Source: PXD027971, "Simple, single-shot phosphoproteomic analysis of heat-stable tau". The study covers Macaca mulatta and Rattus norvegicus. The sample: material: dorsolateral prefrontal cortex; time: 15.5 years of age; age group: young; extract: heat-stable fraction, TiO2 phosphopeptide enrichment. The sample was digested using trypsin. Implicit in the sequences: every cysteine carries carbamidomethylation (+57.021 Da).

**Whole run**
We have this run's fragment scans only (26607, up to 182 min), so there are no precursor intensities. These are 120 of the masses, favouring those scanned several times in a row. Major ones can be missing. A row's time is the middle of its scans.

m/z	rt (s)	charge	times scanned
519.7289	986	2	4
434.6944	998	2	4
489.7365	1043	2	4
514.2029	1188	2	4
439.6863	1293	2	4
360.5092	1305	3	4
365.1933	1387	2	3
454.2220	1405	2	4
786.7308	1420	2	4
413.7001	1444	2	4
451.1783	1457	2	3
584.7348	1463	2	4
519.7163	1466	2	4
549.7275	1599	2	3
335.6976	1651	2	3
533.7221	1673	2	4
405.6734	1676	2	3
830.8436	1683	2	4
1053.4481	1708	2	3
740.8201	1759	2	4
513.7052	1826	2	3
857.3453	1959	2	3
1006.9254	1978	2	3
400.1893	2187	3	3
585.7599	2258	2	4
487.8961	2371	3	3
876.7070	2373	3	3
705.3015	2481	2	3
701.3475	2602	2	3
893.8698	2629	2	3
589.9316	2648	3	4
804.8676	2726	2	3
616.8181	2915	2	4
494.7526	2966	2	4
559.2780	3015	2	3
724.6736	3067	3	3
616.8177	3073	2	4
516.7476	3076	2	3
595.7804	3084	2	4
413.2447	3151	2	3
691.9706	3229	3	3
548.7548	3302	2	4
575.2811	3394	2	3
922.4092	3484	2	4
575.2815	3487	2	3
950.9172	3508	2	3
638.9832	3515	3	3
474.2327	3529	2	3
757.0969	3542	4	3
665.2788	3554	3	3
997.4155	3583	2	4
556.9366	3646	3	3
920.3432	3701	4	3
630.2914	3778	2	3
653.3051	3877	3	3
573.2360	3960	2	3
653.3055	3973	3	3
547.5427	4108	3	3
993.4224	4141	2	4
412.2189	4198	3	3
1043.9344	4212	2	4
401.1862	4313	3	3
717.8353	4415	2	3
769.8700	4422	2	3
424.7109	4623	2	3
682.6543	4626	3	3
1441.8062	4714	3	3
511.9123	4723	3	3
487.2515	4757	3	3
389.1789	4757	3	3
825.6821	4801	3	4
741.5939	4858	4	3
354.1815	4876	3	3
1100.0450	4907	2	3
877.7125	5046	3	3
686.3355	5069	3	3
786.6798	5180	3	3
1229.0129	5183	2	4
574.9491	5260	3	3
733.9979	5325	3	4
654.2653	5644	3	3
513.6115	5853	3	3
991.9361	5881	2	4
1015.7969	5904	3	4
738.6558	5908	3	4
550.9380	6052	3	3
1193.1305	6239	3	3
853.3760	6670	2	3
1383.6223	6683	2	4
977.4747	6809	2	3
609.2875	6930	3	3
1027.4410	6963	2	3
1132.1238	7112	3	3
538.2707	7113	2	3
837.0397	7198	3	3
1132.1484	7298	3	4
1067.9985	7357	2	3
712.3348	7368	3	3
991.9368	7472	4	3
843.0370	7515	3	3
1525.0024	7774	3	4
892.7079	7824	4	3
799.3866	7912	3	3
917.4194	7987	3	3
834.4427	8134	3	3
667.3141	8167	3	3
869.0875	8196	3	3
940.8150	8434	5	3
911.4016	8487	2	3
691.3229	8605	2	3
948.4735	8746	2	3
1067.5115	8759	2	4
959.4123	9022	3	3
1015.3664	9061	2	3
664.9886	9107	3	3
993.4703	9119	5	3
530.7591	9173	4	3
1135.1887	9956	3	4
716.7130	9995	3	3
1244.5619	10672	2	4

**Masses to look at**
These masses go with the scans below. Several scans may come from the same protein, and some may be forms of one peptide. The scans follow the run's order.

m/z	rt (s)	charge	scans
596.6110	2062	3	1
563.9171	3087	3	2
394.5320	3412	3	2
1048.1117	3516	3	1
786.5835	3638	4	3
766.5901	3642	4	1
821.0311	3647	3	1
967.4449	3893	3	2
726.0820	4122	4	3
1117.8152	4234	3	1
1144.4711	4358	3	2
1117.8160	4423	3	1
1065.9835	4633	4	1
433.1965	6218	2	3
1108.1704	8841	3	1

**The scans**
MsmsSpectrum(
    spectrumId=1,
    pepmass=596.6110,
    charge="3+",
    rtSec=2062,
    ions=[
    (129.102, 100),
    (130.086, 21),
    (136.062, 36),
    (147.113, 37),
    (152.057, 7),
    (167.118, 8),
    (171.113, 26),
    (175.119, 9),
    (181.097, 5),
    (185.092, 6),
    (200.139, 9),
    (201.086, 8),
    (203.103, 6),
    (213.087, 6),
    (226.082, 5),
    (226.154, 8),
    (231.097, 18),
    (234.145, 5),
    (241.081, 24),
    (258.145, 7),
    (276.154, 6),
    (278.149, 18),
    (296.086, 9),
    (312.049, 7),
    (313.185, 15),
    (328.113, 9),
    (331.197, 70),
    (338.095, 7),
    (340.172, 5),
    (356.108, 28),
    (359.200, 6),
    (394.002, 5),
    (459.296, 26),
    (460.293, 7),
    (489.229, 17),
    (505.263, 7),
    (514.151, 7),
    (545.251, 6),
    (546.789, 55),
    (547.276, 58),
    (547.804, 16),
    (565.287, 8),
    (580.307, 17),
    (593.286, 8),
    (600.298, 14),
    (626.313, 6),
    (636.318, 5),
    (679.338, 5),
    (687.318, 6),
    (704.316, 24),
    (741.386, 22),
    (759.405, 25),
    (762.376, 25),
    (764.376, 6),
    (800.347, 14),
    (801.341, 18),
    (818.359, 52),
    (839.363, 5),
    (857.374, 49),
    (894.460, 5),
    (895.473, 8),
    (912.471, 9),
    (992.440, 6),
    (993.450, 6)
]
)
Fragment matches: 147.11: y1 +K, 459.30: y4 +PSK, 800.35: y7 +SSS(+79.97), 857.37: y8 +G, 489.23: b5, 704.32: b7 +SQ, 818.36: b8 +N, 129.10: y1-H2O, 130.09: y1-NH3, 759.41: y8-H3PO4, 839.36: y8-H2O, 801.34: b8-NH3, 258.15: internal LGS, 313.19: internal PSK
Plausible peptides:
* KSTGDSQNLGSSS(+79.97)PSKK [65%]
* KSTGDSQNLGSS(+79.97)SPSKK [15%]

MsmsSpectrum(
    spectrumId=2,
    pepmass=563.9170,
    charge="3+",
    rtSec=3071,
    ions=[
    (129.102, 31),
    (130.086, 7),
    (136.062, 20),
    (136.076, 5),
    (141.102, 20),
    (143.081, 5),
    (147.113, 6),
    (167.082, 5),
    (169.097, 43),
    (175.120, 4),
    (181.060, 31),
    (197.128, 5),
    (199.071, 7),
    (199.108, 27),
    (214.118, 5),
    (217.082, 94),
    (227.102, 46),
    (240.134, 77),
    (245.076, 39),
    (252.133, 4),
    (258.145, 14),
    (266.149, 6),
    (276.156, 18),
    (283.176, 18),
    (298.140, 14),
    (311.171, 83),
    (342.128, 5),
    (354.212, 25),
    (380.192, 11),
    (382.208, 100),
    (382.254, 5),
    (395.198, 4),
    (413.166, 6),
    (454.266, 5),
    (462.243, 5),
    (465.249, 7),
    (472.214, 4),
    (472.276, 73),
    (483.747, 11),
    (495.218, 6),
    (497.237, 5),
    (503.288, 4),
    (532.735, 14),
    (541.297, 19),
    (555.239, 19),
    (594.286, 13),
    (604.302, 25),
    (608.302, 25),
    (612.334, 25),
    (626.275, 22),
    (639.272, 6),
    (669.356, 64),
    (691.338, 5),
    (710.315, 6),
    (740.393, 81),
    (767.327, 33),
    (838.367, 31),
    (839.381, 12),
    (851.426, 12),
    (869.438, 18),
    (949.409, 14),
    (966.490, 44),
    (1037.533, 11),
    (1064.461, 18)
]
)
Fragment matches: 147.11: y1 +K, 276.16: y2 +E, 472.28: y4 +PV, 639.27: y5 +S(+79.97), 710.32: y6 +A, 767.33: y7 +G, 838.37: y8 +A, 1064.46: y10 +PE, 532.74: y10^2, 245.08: b2 +DE, 342.13: b3 +P, 413.17: b4 +A, 555.24: b6 +AA, 626.28: b7 +A, 129.10: y1-H2O, 130.09: y1-NH3, 258.15: y2-H2O, 454.27: y4-H2O, 541.30: y5-H3PO4, 612.33: y6-H3PO4, 669.36: y7-H3PO4, 740.39: y8-H3PO4, 869.44: y9-H3PO4, 949.41: y9-H2O, 966.49: y10-H3PO4, 483.75: y10-H3PO4^2, 1037.53: y11-H3PO4, 217.08: a2, 141.10: internal PA-CO, 143.08: internal AA, 169.10: internal PA, 197.13: internal PV, 199.11: internal EP-CO, 214.12: internal AAA, 227.10: internal EP, 240.13: internal PAA, 298.14: internal EPA, 311.17: internal PAAA, 382.21: internal PAAAA
Plausible peptides:
* DEPAAAAPEAGAS(+79.97)PVEK [99%]

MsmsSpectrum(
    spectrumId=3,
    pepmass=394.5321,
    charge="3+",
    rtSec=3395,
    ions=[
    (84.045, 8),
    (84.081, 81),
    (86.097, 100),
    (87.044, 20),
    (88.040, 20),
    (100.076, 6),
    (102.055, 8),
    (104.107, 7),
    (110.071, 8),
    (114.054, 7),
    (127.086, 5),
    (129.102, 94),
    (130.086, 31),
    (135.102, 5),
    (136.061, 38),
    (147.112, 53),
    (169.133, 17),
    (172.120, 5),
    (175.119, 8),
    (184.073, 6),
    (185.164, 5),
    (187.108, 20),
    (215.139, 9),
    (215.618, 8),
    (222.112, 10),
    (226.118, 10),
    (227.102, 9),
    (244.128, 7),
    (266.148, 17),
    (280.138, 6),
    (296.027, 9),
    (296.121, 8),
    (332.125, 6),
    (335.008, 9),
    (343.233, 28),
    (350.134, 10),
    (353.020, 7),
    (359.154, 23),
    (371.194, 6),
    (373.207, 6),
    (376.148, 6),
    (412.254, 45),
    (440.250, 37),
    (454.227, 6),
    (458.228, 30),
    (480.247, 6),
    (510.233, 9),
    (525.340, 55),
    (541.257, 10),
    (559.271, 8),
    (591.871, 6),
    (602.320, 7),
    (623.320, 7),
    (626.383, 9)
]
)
Fragment matches: 147.11: y1 +K, 343.23: y3 +PV, 172.12: y3^2, 510.23: y4 +S(+79.97), 623.32: y5 +L, 244.13: b2 +DK, 359.15: b3 +D, 458.23: b4 +V, 559.27: b5 +T, 280.14: b5^2, 129.10: y1-H2O, 130.09: y1-NH3, 412.25: y4-H3PO4, 525.34: y5-H3PO4, 626.38: y6-H3PO4, 226.12: b2-H2O, 227.10: b2-NH3, 114.05: b2-NH3^2, 541.26: b5-H2O, 371.19: b7-H3PO4^2, 88.04: a1, 215.14: internal TL, 84.08: imm. K-NH3, 86.10: imm. L/I
Plausible peptides:
* DKDVTLS(+79.97)PVK [99%]

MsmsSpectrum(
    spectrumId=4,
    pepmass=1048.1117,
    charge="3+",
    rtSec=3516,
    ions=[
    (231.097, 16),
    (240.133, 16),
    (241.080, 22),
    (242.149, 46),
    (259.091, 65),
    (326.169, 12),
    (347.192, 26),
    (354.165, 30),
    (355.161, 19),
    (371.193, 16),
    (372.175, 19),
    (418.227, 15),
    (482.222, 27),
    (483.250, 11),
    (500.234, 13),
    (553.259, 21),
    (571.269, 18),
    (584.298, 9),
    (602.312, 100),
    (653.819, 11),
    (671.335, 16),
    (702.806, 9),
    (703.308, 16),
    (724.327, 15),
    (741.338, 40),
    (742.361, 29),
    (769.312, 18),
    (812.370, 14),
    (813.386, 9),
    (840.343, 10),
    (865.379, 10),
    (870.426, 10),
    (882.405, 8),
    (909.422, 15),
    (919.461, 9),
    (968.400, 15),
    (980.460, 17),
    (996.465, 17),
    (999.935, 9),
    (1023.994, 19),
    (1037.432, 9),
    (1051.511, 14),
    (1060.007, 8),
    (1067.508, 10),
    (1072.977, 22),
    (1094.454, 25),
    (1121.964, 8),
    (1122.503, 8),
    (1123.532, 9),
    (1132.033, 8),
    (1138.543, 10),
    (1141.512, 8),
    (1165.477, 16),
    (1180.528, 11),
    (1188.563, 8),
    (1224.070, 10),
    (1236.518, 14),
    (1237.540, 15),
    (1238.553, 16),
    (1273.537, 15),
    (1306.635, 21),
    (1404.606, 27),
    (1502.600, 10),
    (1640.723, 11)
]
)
Fragment matches: 347.19: y3 +AEK, 418.23: y4 +A, 602.31: y6 +PS, 769.31: y7 +S(+79.97), 840.34: y8 +A, 968.40: y10 +GA, 1121.96: y23^2, 259.09: b2 +EE, 372.18: b3 +L, 500.23: b4 +Q, 571.27: b5 +A, 1640.72: b16, 584.30: y6-H2O, 671.34: y7-H3PO4, 870.43: y10-H3PO4, 1037.43: y11-H3PO4, 1094.45: y12-H3PO4, 1165.48: y13-H3PO4, 1236.52: y14-H3PO4, 1404.61: y16-H3PO4, 702.81: y16-H3PO4^2, 1072.98: y23-H3PO4^2, 1180.53: y26-H3PO4^2, 241.08: b2-H2O, 354.17: b3-H2O, 482.22: b4-H2O, 553.26: b5-H2O, 724.33: b7-H2O, 1122.50: b12-NH3, 231.10: a2, 240.13: internal APA, 242.15: internal LQ, 355.16: internal PAAD, 371.19: internal ELQ, 483.25: internal PAADK
Plausible peptides:
* EELQANGSAPAADKEEPAAAGS(+79.97)GAAS(+79.97)PSAAEK [99%]

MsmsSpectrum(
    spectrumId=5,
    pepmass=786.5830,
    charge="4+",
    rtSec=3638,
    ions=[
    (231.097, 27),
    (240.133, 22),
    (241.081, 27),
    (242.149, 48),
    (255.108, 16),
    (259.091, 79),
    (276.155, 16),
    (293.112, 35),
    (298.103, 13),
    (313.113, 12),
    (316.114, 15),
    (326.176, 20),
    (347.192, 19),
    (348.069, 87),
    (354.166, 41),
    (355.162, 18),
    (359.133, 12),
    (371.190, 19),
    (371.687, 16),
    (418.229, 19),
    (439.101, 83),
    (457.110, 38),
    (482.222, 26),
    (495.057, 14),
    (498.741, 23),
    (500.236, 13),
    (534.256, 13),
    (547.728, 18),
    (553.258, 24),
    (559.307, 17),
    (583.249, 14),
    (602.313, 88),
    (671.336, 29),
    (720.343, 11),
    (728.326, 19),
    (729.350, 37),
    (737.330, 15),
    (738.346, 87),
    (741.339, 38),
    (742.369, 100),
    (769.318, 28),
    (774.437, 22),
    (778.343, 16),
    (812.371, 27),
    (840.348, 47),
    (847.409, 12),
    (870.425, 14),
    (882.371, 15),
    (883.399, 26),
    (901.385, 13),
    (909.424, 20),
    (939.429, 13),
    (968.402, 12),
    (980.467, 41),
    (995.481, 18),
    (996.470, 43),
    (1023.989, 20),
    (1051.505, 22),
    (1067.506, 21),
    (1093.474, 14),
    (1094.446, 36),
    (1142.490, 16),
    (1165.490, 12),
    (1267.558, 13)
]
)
Fragment matches: 276.16: y2 +EK, 347.19: y3 +A, 418.23: y4 +A, 602.31: y6 +PS, 769.32: y7 +S(+79.97), 840.35: y8 +A, 968.40: y10 +GA, 259.09: b2 +EE, 500.24: b4 +LQ, 671.34: y7-H3PO4, 742.37: y8-H3PO4, 371.69: y8-H3PO4^2, 870.43: y10-H3PO4, 1094.45: y12-H3PO4, 547.73: y12-H3PO4^2, 1165.49: y13-H3PO4, 583.25: y13-H3PO4^2, 241.08: b2-H2O, 354.17: b3-H2O, 482.22: b4-H2O, 553.26: b5-H2O, 231.10: a2, 240.13: internal APA, 242.15: internal LQ, 355.16: internal PAAD, 371.19: internal ELQ
Plausible peptides:
* EELQANGSAPAADKEEPAAAGS(+79.97)GAAS(+79.97)PSAAEK as its M+1 isotope [90%]

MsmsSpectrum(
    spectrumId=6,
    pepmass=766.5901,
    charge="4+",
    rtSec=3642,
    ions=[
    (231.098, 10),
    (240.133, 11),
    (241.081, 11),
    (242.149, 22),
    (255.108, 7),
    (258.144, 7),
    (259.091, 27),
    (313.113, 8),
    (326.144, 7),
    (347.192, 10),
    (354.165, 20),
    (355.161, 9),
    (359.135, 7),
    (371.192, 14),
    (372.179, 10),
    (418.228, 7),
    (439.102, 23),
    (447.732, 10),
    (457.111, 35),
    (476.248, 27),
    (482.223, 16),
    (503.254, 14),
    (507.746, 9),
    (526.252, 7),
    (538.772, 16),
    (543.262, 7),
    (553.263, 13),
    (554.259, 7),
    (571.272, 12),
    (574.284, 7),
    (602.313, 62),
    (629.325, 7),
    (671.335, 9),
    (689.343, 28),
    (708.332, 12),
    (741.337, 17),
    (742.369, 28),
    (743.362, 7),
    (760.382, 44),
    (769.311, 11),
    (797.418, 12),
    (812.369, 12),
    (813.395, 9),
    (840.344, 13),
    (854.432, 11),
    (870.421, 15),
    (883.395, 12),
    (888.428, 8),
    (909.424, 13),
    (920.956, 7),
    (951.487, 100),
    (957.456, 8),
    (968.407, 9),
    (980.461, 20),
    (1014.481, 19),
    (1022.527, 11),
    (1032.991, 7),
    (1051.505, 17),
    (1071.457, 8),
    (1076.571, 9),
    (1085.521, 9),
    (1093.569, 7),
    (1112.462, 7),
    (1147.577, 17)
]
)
Fragment matches: 347.19: y3 +AEK, 418.23: y4 +A, 602.31: y6 +PS, 769.31: y7 +S(+79.97), 840.34: y8 +A, 968.41: y10 +GA, 1112.46: y12 +GS, 259.09: b2 +EE, 372.18: b3 +L, 571.27: b5 +QA, 258.14: y2-H2O, 671.34: y7-H3PO4, 742.37: y8-H3PO4, 870.42: y10-H3PO4, 957.46: y11-H3PO4, 1014.48: y12-H3PO4, 507.75: y12-H3PO4^2, 1085.52: y13-H3PO4, 543.26: y13-H3PO4^2, 1032.99: y23-H3PO4^2, 241.08: b2-H2O, 354.17: b3-H2O, 482.22: b4-H2O, 553.26: b5-H2O, 231.10: a2, 240.13: internal APA, 355.16: internal PAAD, 371.19: internal ELQ
Plausible peptides:
* EELQANGSAPAADKEEPAAAGSGAAS(+79.97)PSAAEK as its M+1 isotope [70%]
* EELQAN(+0.98)GSAPAADKEEPAAAGS(+79.97)GAASPSAAEK [15%]

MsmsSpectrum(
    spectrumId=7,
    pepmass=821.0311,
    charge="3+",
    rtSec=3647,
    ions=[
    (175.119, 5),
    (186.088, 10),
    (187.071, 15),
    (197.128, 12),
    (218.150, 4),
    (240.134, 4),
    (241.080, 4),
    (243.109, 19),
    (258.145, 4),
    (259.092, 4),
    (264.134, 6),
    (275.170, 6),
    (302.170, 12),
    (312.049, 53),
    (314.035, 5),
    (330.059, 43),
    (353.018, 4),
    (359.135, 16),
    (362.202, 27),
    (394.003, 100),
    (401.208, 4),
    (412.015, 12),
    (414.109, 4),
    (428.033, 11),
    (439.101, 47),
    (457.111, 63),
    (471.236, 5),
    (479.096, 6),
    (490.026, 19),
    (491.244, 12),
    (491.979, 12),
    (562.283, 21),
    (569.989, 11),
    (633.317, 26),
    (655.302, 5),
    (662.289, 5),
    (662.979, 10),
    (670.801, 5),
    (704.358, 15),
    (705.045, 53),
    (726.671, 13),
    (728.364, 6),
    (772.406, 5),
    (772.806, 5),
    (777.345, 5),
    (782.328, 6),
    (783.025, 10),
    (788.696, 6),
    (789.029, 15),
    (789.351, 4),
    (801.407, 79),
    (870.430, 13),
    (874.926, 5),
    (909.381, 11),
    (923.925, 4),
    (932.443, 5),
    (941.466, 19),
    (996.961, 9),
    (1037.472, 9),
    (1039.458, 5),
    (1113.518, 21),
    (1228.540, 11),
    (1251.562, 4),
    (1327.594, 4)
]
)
Fragment matches: 218.15: y2 +AK, 275.17: y3 +G, 362.20: y4 +S, 491.24: y5 +E, 562.28: y6 +A, 633.32: y7 +A, 704.36: y8 +A, 801.41: y9 +P, 401.21: y9^2, 1039.46: y11 +AS(+79.97), 777.35: y16^2, 923.93: y19^2 +GHV, 186.09: b2 +AN, 243.11: b3 +G, 258.15: y3-NH3, 870.43: y10-H3PO4, 941.47: y11-H3PO4, 471.24: y11-H3PO4^2, 1113.52: y13-H3PO4, 1228.54: y14-H3PO4, 1327.59: y15-H3PO4, 728.36: y16-H3PO4^2, 874.93: y19-H3PO4^2, 240.13: internal PAA
Plausible peptides:
* ANGQENGHVKVN(+0.98)GDAS(+79.97)PAAAESGAK as its M+1 isotope [90%]

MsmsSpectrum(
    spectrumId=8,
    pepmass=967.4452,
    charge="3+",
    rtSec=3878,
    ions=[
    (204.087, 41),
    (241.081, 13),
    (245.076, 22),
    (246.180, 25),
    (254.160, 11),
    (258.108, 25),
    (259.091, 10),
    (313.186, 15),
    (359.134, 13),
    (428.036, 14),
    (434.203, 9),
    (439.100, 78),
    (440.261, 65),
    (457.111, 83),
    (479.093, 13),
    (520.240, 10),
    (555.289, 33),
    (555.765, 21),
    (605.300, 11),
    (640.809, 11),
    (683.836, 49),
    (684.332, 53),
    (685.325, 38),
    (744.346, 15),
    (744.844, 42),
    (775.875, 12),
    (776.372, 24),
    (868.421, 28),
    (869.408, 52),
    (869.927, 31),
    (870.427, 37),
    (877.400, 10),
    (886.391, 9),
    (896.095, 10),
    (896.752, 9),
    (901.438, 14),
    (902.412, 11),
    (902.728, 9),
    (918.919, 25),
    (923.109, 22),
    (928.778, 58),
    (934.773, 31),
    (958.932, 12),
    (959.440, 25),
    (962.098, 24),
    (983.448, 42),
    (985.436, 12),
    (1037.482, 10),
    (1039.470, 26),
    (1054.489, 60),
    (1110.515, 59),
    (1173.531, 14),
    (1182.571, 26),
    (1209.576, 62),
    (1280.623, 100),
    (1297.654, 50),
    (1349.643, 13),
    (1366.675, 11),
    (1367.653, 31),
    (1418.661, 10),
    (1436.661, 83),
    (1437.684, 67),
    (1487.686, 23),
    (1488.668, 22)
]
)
Fragment matches: 246.18: y2 +VK, 440.26: y4 +GH, 555.29: y5 +N(+0.98), 684.33: y6 +E, 869.41: y8 +GQ, 983.45: y9 +N, 1054.49: y10 +A, 1182.57: y11 +K, 258.11: b3 +GEA, 685.33: b7, 1039.47: b11, 520.24: b11^2, 1110.52: b12 +A, 555.77: b12^2, 1209.58: b13 +V, 605.30: b13^2, 1280.62: b14 +A, 640.81: b14^2, 1367.65: b15 +S, 776.37: b17^2 +SP, 959.44: b20^2 +S(+79.97)KA, 1173.53: b24^2, 1037.48: y10-NH3, 1349.64: b15-H2O, 1436.66: b16-H2O, 934.77: precursor-H3PO4^3, 245.08: internal EN(+0.98), 254.16: internal RP, 313.19: internal AAVA
Plausible peptides:
* GEAAAERPGEAAVASSPS(+79.97)KANGQEN(+0.98)GHVK [90%]

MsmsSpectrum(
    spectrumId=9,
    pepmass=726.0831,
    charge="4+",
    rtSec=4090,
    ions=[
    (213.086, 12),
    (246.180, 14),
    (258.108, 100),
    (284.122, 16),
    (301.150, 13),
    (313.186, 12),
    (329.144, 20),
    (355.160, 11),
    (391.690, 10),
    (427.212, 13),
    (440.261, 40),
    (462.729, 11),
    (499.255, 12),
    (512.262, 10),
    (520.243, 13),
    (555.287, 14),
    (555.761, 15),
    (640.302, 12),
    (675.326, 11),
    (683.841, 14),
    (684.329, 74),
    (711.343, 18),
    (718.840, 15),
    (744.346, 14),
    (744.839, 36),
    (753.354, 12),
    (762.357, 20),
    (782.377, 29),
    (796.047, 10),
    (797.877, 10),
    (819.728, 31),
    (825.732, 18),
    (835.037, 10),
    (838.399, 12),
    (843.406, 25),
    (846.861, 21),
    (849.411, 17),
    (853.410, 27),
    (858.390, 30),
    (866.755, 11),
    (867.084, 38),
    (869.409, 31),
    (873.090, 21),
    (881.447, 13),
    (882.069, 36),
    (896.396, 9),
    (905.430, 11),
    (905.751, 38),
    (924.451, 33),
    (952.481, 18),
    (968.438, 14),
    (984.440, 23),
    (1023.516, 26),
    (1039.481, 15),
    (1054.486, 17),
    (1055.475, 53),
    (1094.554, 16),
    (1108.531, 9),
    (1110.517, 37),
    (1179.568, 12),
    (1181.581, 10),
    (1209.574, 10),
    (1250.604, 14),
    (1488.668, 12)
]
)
Fragment matches: 246.18: y2 +VK, 440.26: y4 +GH, 555.29: y5 +N(+0.98), 684.33: y6 +E, 869.41: y8 +GQ, 1054.49: y10 +AN, 258.11: b3 +GEA, 329.14: b4 +A, 782.38: b8, 391.69: b8^2, 968.44: b10 +GE, 1039.48: b11 +A, 520.24: b11^2, 1110.52: b12 +A, 555.76: b12^2, 1209.57: b13 +V, 675.33: b15-H2O^2, 718.84: b16-H2O^2, 301.15: a4, 1181.58: a13, 284.12: internal PGE, 313.19: internal AAVA, 355.16: internal PGEA
Plausible peptides:
* GEAAAERPGEAAVASSPS(+79.97)KANGQEN(+0.98)GHVK as its M+1 isotope [90%]

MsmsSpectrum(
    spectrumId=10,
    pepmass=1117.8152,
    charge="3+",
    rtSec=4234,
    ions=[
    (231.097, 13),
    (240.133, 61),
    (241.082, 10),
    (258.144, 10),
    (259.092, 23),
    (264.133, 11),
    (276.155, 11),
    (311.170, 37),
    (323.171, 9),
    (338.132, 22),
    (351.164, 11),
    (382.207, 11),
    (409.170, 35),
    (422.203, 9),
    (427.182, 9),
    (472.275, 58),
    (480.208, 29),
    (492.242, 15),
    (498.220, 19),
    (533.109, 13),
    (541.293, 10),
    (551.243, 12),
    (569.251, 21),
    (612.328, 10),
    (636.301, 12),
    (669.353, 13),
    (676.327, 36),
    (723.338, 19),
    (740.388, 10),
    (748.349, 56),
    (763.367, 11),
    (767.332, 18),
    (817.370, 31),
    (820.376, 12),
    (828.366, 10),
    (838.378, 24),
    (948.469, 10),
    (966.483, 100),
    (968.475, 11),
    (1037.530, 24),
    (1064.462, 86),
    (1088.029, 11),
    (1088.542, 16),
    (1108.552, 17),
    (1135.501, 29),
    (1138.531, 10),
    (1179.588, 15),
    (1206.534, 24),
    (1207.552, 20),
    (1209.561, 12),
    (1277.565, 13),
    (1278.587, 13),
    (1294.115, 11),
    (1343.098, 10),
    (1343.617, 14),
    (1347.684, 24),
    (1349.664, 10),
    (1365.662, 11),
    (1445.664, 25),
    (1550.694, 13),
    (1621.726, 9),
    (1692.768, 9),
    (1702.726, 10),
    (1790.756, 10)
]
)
Compared with scan 2, the neutral mass is about 1661.69 Da heavier. Shared peaks include scan 2's y2, y4, y7, y8 and y10.
Fragment matches: 276.16: y2 +EK, 472.28: y4 +PV, 767.33: y7 +GAS(+79.97), 838.38: y8 +A, 1064.46: y10 +PE, 1135.50: y11 +A, 1206.53: y12 +A, 1277.57: y13 +A, 1445.66: y15 +PA, 723.34: y15^2, 259.09: b2 +EE, 427.18: b4 +PA, 498.22: b5 +A, 569.25: b6 +A, 258.14: y2-H2O, 541.29: y5-H3PO4, 612.33: y6-H3PO4, 669.35: y7-H3PO4, 740.39: y8-H3PO4, 966.48: y10-H3PO4, 1037.53: y11-H3PO4, 1108.55: y12-H3PO4, 1179.59: y13-H3PO4, 1347.68: y15-H3PO4, 1088.03: y23-H3PO4^2, 1343.10: y29-H3PO4^2, 241.08: b2-H2O, 338.13: b3-H2O, 409.17: b4-H2O, 480.21: b5-H2O, 551.24: b6-H2O, 231.10: a2, 240.13: internal PAA, 311.17: internal PAAA, 382.21: internal PAAAA
Plausible peptides:
* EEPAAAGSGAAS(+79.97)PSAAEKDEPAAAAPEAGAS(+79.97)PVEK [75%]
* EEPAAAGS(+79.97)GAASPSAAEKDEPAAAAPEAGAS(+79.97)PVEK [10%]

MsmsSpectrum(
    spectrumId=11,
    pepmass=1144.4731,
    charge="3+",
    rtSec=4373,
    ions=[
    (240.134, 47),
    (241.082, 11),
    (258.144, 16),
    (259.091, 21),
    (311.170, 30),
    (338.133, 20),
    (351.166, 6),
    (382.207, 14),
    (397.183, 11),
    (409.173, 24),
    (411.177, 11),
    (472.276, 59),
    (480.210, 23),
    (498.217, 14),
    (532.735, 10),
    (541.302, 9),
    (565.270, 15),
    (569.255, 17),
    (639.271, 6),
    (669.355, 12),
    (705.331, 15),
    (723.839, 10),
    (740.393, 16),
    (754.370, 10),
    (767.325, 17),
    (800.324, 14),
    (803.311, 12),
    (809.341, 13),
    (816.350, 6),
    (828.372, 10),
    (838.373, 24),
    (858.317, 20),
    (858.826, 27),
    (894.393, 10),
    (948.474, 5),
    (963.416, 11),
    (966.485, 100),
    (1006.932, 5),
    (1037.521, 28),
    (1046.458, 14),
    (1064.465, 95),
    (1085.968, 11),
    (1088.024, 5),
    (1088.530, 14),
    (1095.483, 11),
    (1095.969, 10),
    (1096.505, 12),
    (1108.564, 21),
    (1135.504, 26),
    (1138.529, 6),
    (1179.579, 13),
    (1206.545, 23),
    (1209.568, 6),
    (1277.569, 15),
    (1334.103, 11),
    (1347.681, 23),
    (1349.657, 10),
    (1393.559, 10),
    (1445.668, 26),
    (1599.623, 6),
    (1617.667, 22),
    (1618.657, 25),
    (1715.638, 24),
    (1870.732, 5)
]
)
Against scan 2, this peptide measures about 1741.67 Da heavier. Shared peaks include scan 2's y4, y5, y7, y8, y10 and y10^2.
Fragment matches: 472.28: y4, 639.27: y5 +S(+79.97), 767.33: y7 +GA, 838.37: y8 +A, 1064.47: y10 +PE, 532.74: y10^2, 1135.50: y11 +A, 1206.55: y12 +A, 1277.57: y13 +A, 1445.67: y15 +PA, 259.09: b2 +EE, 498.22: b5 +PAA, 569.26: b6 +A, 258.14: y2-H2O, 541.30: y5-H3PO4, 669.36: y7-H3PO4, 740.39: y8-H3PO4, 411.18: y8-NH3^2, 966.49: y10-H3PO4, 1046.46: y10-H2O, 1037.52: y11-H3PO4, 1108.56: y12-H3PO4, 1179.58: y13-H3PO4, 1347.68: y15-H3PO4, 1088.02: y23-H3PO4^2, 241.08: b2-H2O, 338.13: b3-H2O, 409.17: b4-H2O, 480.21: b5-H2O, 894.39: b11-H3PO4, 240.13: internal PAA, 311.17: internal PAAA, 382.21: internal PAAAA
Plausible peptides:
* EEPAAAGS(+79.97)GAAS(+79.97)PSAAEKDEPAAAAPEAGAS(+79.97)PVEK [75%]
* EEPAAAGSGAAS(+79.97)PS(+79.97)AAEKDEPAAAAPEAGAS(+79.97)PVEK [5%]

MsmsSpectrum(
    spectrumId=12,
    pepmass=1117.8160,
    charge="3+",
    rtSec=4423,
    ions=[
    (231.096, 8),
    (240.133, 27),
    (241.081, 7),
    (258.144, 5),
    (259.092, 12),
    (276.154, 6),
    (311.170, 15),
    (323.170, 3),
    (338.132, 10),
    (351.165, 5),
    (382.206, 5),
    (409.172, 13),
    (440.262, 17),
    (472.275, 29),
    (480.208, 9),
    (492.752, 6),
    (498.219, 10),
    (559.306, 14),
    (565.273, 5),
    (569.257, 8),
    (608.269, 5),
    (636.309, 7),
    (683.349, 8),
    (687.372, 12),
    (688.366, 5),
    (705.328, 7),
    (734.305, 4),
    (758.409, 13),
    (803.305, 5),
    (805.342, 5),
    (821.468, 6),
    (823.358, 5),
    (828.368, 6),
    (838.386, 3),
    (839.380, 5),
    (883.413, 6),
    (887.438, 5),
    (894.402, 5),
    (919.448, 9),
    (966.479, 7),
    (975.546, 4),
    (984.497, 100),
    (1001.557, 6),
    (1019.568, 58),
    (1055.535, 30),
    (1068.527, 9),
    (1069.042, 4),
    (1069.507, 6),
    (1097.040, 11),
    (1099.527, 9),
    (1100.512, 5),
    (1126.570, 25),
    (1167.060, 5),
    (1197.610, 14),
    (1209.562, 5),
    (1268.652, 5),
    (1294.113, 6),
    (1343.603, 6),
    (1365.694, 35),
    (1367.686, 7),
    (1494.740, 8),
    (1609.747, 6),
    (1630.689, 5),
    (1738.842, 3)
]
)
Fragment matches: 276.15: y2 +EK, 472.28: y4 +PV, 559.31: y5 +S, 687.37: y7 +GA, 758.41: y8 +A, 887.44: y9 +E, 984.50: y10 +P, 492.75: y10^2, 1055.54: y11 +A, 1126.57: y12 +A, 1197.61: y13 +A, 1268.65: y14 +A, 1365.69: y15 +P, 683.35: y15^2, 1494.74: y16 +E, 1609.75: y17 +D, 1097.04: y23^2, 259.09: b2 +EE, 498.22: b5 +PAA, 569.26: b6 +A, 258.14: y2-H2O, 966.48: y10-H2O, 1167.06: y25-H3PO4^2, 241.08: b2-H2O, 338.13: b3-H2O, 409.17: b4-H2O, 480.21: b5-H2O, 608.27: b7-H2O, 823.36: b10-H3PO4, 894.40: b11-H3PO4, 231.10: a2, 240.13: internal PAA, 311.17: internal PAAA, 382.21: internal PAAAA
Plausible peptides:
* EEPAAAGS(+79.97)GAAS(+79.97)PSAAEKDEPAAAAPEAGASPVEK [90%]

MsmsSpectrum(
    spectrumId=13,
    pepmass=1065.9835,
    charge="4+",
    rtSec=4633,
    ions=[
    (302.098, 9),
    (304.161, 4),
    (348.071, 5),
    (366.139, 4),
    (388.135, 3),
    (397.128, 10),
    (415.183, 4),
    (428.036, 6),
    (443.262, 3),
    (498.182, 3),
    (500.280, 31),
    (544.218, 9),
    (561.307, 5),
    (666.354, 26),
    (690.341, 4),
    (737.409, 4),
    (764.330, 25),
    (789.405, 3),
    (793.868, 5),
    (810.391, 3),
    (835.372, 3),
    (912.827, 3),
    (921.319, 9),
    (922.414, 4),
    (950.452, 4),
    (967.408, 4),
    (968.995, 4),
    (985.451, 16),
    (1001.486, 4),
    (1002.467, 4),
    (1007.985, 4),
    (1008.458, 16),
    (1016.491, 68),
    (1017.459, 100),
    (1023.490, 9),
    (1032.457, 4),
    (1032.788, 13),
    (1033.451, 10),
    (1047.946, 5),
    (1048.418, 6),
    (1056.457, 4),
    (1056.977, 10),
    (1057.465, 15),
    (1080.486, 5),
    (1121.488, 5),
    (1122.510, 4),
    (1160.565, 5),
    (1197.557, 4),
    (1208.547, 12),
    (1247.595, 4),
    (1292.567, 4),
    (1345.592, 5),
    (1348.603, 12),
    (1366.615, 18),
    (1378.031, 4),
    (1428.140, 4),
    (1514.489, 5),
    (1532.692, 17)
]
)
Fragment matches: none made
Plausible peptides: unknown

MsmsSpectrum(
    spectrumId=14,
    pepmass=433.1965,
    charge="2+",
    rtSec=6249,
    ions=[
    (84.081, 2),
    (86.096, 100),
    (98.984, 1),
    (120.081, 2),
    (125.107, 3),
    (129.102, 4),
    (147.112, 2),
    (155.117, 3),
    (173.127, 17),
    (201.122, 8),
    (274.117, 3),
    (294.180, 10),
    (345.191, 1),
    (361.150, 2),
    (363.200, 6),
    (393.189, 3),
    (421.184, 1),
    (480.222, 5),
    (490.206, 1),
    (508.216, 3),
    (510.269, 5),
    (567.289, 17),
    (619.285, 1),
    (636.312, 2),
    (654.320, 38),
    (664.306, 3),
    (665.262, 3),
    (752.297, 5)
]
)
Fragment matches: 147.11: y1 +K, 294.18: y2 +F, 665.26: y5 +GFS(+79.97), 752.30: y6 +S, 201.12: b2 +LS, 129.10: y1-H2O, 363.20: y3-H3PO4, 510.27: y4-H3PO4, 567.29: y5-H3PO4, 654.32: y6-H3PO4, 173.13: a2, 84.08: imm. K-NH3, 86.10: imm. L/I, 120.08: imm. F
Plausible peptides:
* LSGFS(+79.97)FK [99%]

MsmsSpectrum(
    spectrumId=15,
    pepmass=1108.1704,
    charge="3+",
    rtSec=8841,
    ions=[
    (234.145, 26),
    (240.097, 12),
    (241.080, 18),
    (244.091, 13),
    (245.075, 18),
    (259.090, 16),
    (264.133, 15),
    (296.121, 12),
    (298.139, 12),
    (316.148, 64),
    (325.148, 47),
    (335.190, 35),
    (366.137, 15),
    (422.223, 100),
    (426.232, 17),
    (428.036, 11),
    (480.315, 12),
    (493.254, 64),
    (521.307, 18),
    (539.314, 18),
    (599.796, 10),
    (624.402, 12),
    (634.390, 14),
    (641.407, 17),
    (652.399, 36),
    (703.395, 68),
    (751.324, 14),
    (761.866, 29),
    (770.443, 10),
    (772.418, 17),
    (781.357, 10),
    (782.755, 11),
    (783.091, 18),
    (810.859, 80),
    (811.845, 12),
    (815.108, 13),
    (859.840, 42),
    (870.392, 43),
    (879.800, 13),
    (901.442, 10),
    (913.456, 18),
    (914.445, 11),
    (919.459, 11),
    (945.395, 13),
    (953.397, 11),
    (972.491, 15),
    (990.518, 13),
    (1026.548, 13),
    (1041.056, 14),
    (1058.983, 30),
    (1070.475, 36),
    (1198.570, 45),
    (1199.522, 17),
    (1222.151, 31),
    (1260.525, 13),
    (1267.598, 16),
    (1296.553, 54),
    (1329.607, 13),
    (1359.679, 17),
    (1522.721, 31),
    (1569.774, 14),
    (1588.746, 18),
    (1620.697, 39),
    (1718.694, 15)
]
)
Fragment matches: 234.15: y2 +SK, 335.19: y3 +T, 422.22: y4 +S, 493.25: y5 +A, 703.40: y7 +PL, 870.39: y8 +S(+79.97), 1070.48: y10 +AE, 1199.52: y11 +E, 1296.55: y12 +P, 1718.69: y16, 859.84: y16^2, 426.23: b5, 539.31: b6 +L, 652.40: b7 +I, 1026.55: b11, 1359.68: b14 +FEG, 772.42: y8-H3PO4, 901.44: y9-H3PO4, 972.49: y10-H3PO4, 1198.57: y12-H3PO4, 599.80: y12-H3PO4^2, 1620.70: y16-H3PO4, 810.86: y16-H3PO4^2, 521.31: b6-H2O, 634.39: b7-H2O, 624.40: a7, 298.14: internal PEA
Plausible peptides:
* ATGPVLISTADFEGPM(+15.99)PSAS(+79.97)PEAES(+79.97)PLASTSK as its M+1 isotope [75%]
* ATGPVLISTADFEGPM(+15.99)PS(+79.97)ASPEAES(+79.97)PLASTSK as its M+1 isotope [10%]

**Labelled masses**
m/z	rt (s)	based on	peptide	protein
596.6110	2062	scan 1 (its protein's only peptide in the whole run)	KSTGDSQNLGSSS(+79.97)PSKK (site uncertain)	Growth arrest-specific protein 7 (G7NIR5) (rests on one peptide)
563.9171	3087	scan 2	DEPAAAAPEAGAS(+79.97)PVEK	MARCKS
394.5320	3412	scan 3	DKDVTLS(+79.97)PVK	BOD1L1
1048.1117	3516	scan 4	EELQANGSAPAADKEEPAAAGS(+79.97)GAAS(+79.97)PSAAEK	MARCKS
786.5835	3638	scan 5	EELQANGSAPAADKEEPAAAGS(+79.97)GAAS(+79.97)PSAAEK as its M+1 isotope	MARCKS
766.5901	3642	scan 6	EELQANGSAPAADKEEPAAAGSGAAS(+79.97)PSAAEK as its M+1 isotope (modification uncertain)	MARCKS
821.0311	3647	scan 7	ANGQENGHVKVN(+0.98)GDAS(+79.97)PAAAESGAK as its M+1 isotope	MARCKS
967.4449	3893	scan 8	GEAAAERPGEAAVASSPS(+79.97)KANGQEN(+0.98)GHVK	MARCKS
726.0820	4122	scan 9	GEAAAERPGEAAVASSPS(+79.97)KANGQEN(+0.98)GHVK as its M+1 isotope	MARCKS
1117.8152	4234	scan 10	EEPAAAGSGAAS(+79.97)PSAAEKDEPAAAAPEAGAS(+79.97)PVEK (site uncertain)	MARCKS
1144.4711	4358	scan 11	EEPAAAGS(+79.97)GAAS(+79.97)PSAAEKDEPAAAAPEAGAS(+79.97)PVEK (uncertain)	MARCKS, if the peptide is right
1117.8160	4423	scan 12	EEPAAAGS(+79.97)GAAS(+79.97)PSAAEKDEPAAAAPEAGASPVEK	MARCKS
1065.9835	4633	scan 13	no label	-
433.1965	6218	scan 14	LSGFS(+79.97)FK	MARCKS
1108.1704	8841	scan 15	ATGPVLISTADFEGPM(+15.99)PSAS(+79.97)PEAES(+79.97)PLASTSK as its M+1 isotope (site uncertain)	BOD1L1

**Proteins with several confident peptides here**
- Scans 2, 4, 5, 6, 7, 8, 9, 10, 12 and 14: 6 peptides of Myristoylated alanine-rich C-kinase substrate (MARCKS, A0A1D5Q102). These scans cover residues 12-104 and 165-171 of its 331 residues. Scan 11 may belong here too.
- Scans 3 and 15: 2 peptides of Biorientation of chromosomes in cell division 1 like 1 (BOD1L1, A0A1D5QXB9). These scans cover residues 1523-1532 and 2176-2207 of its 3048 residues.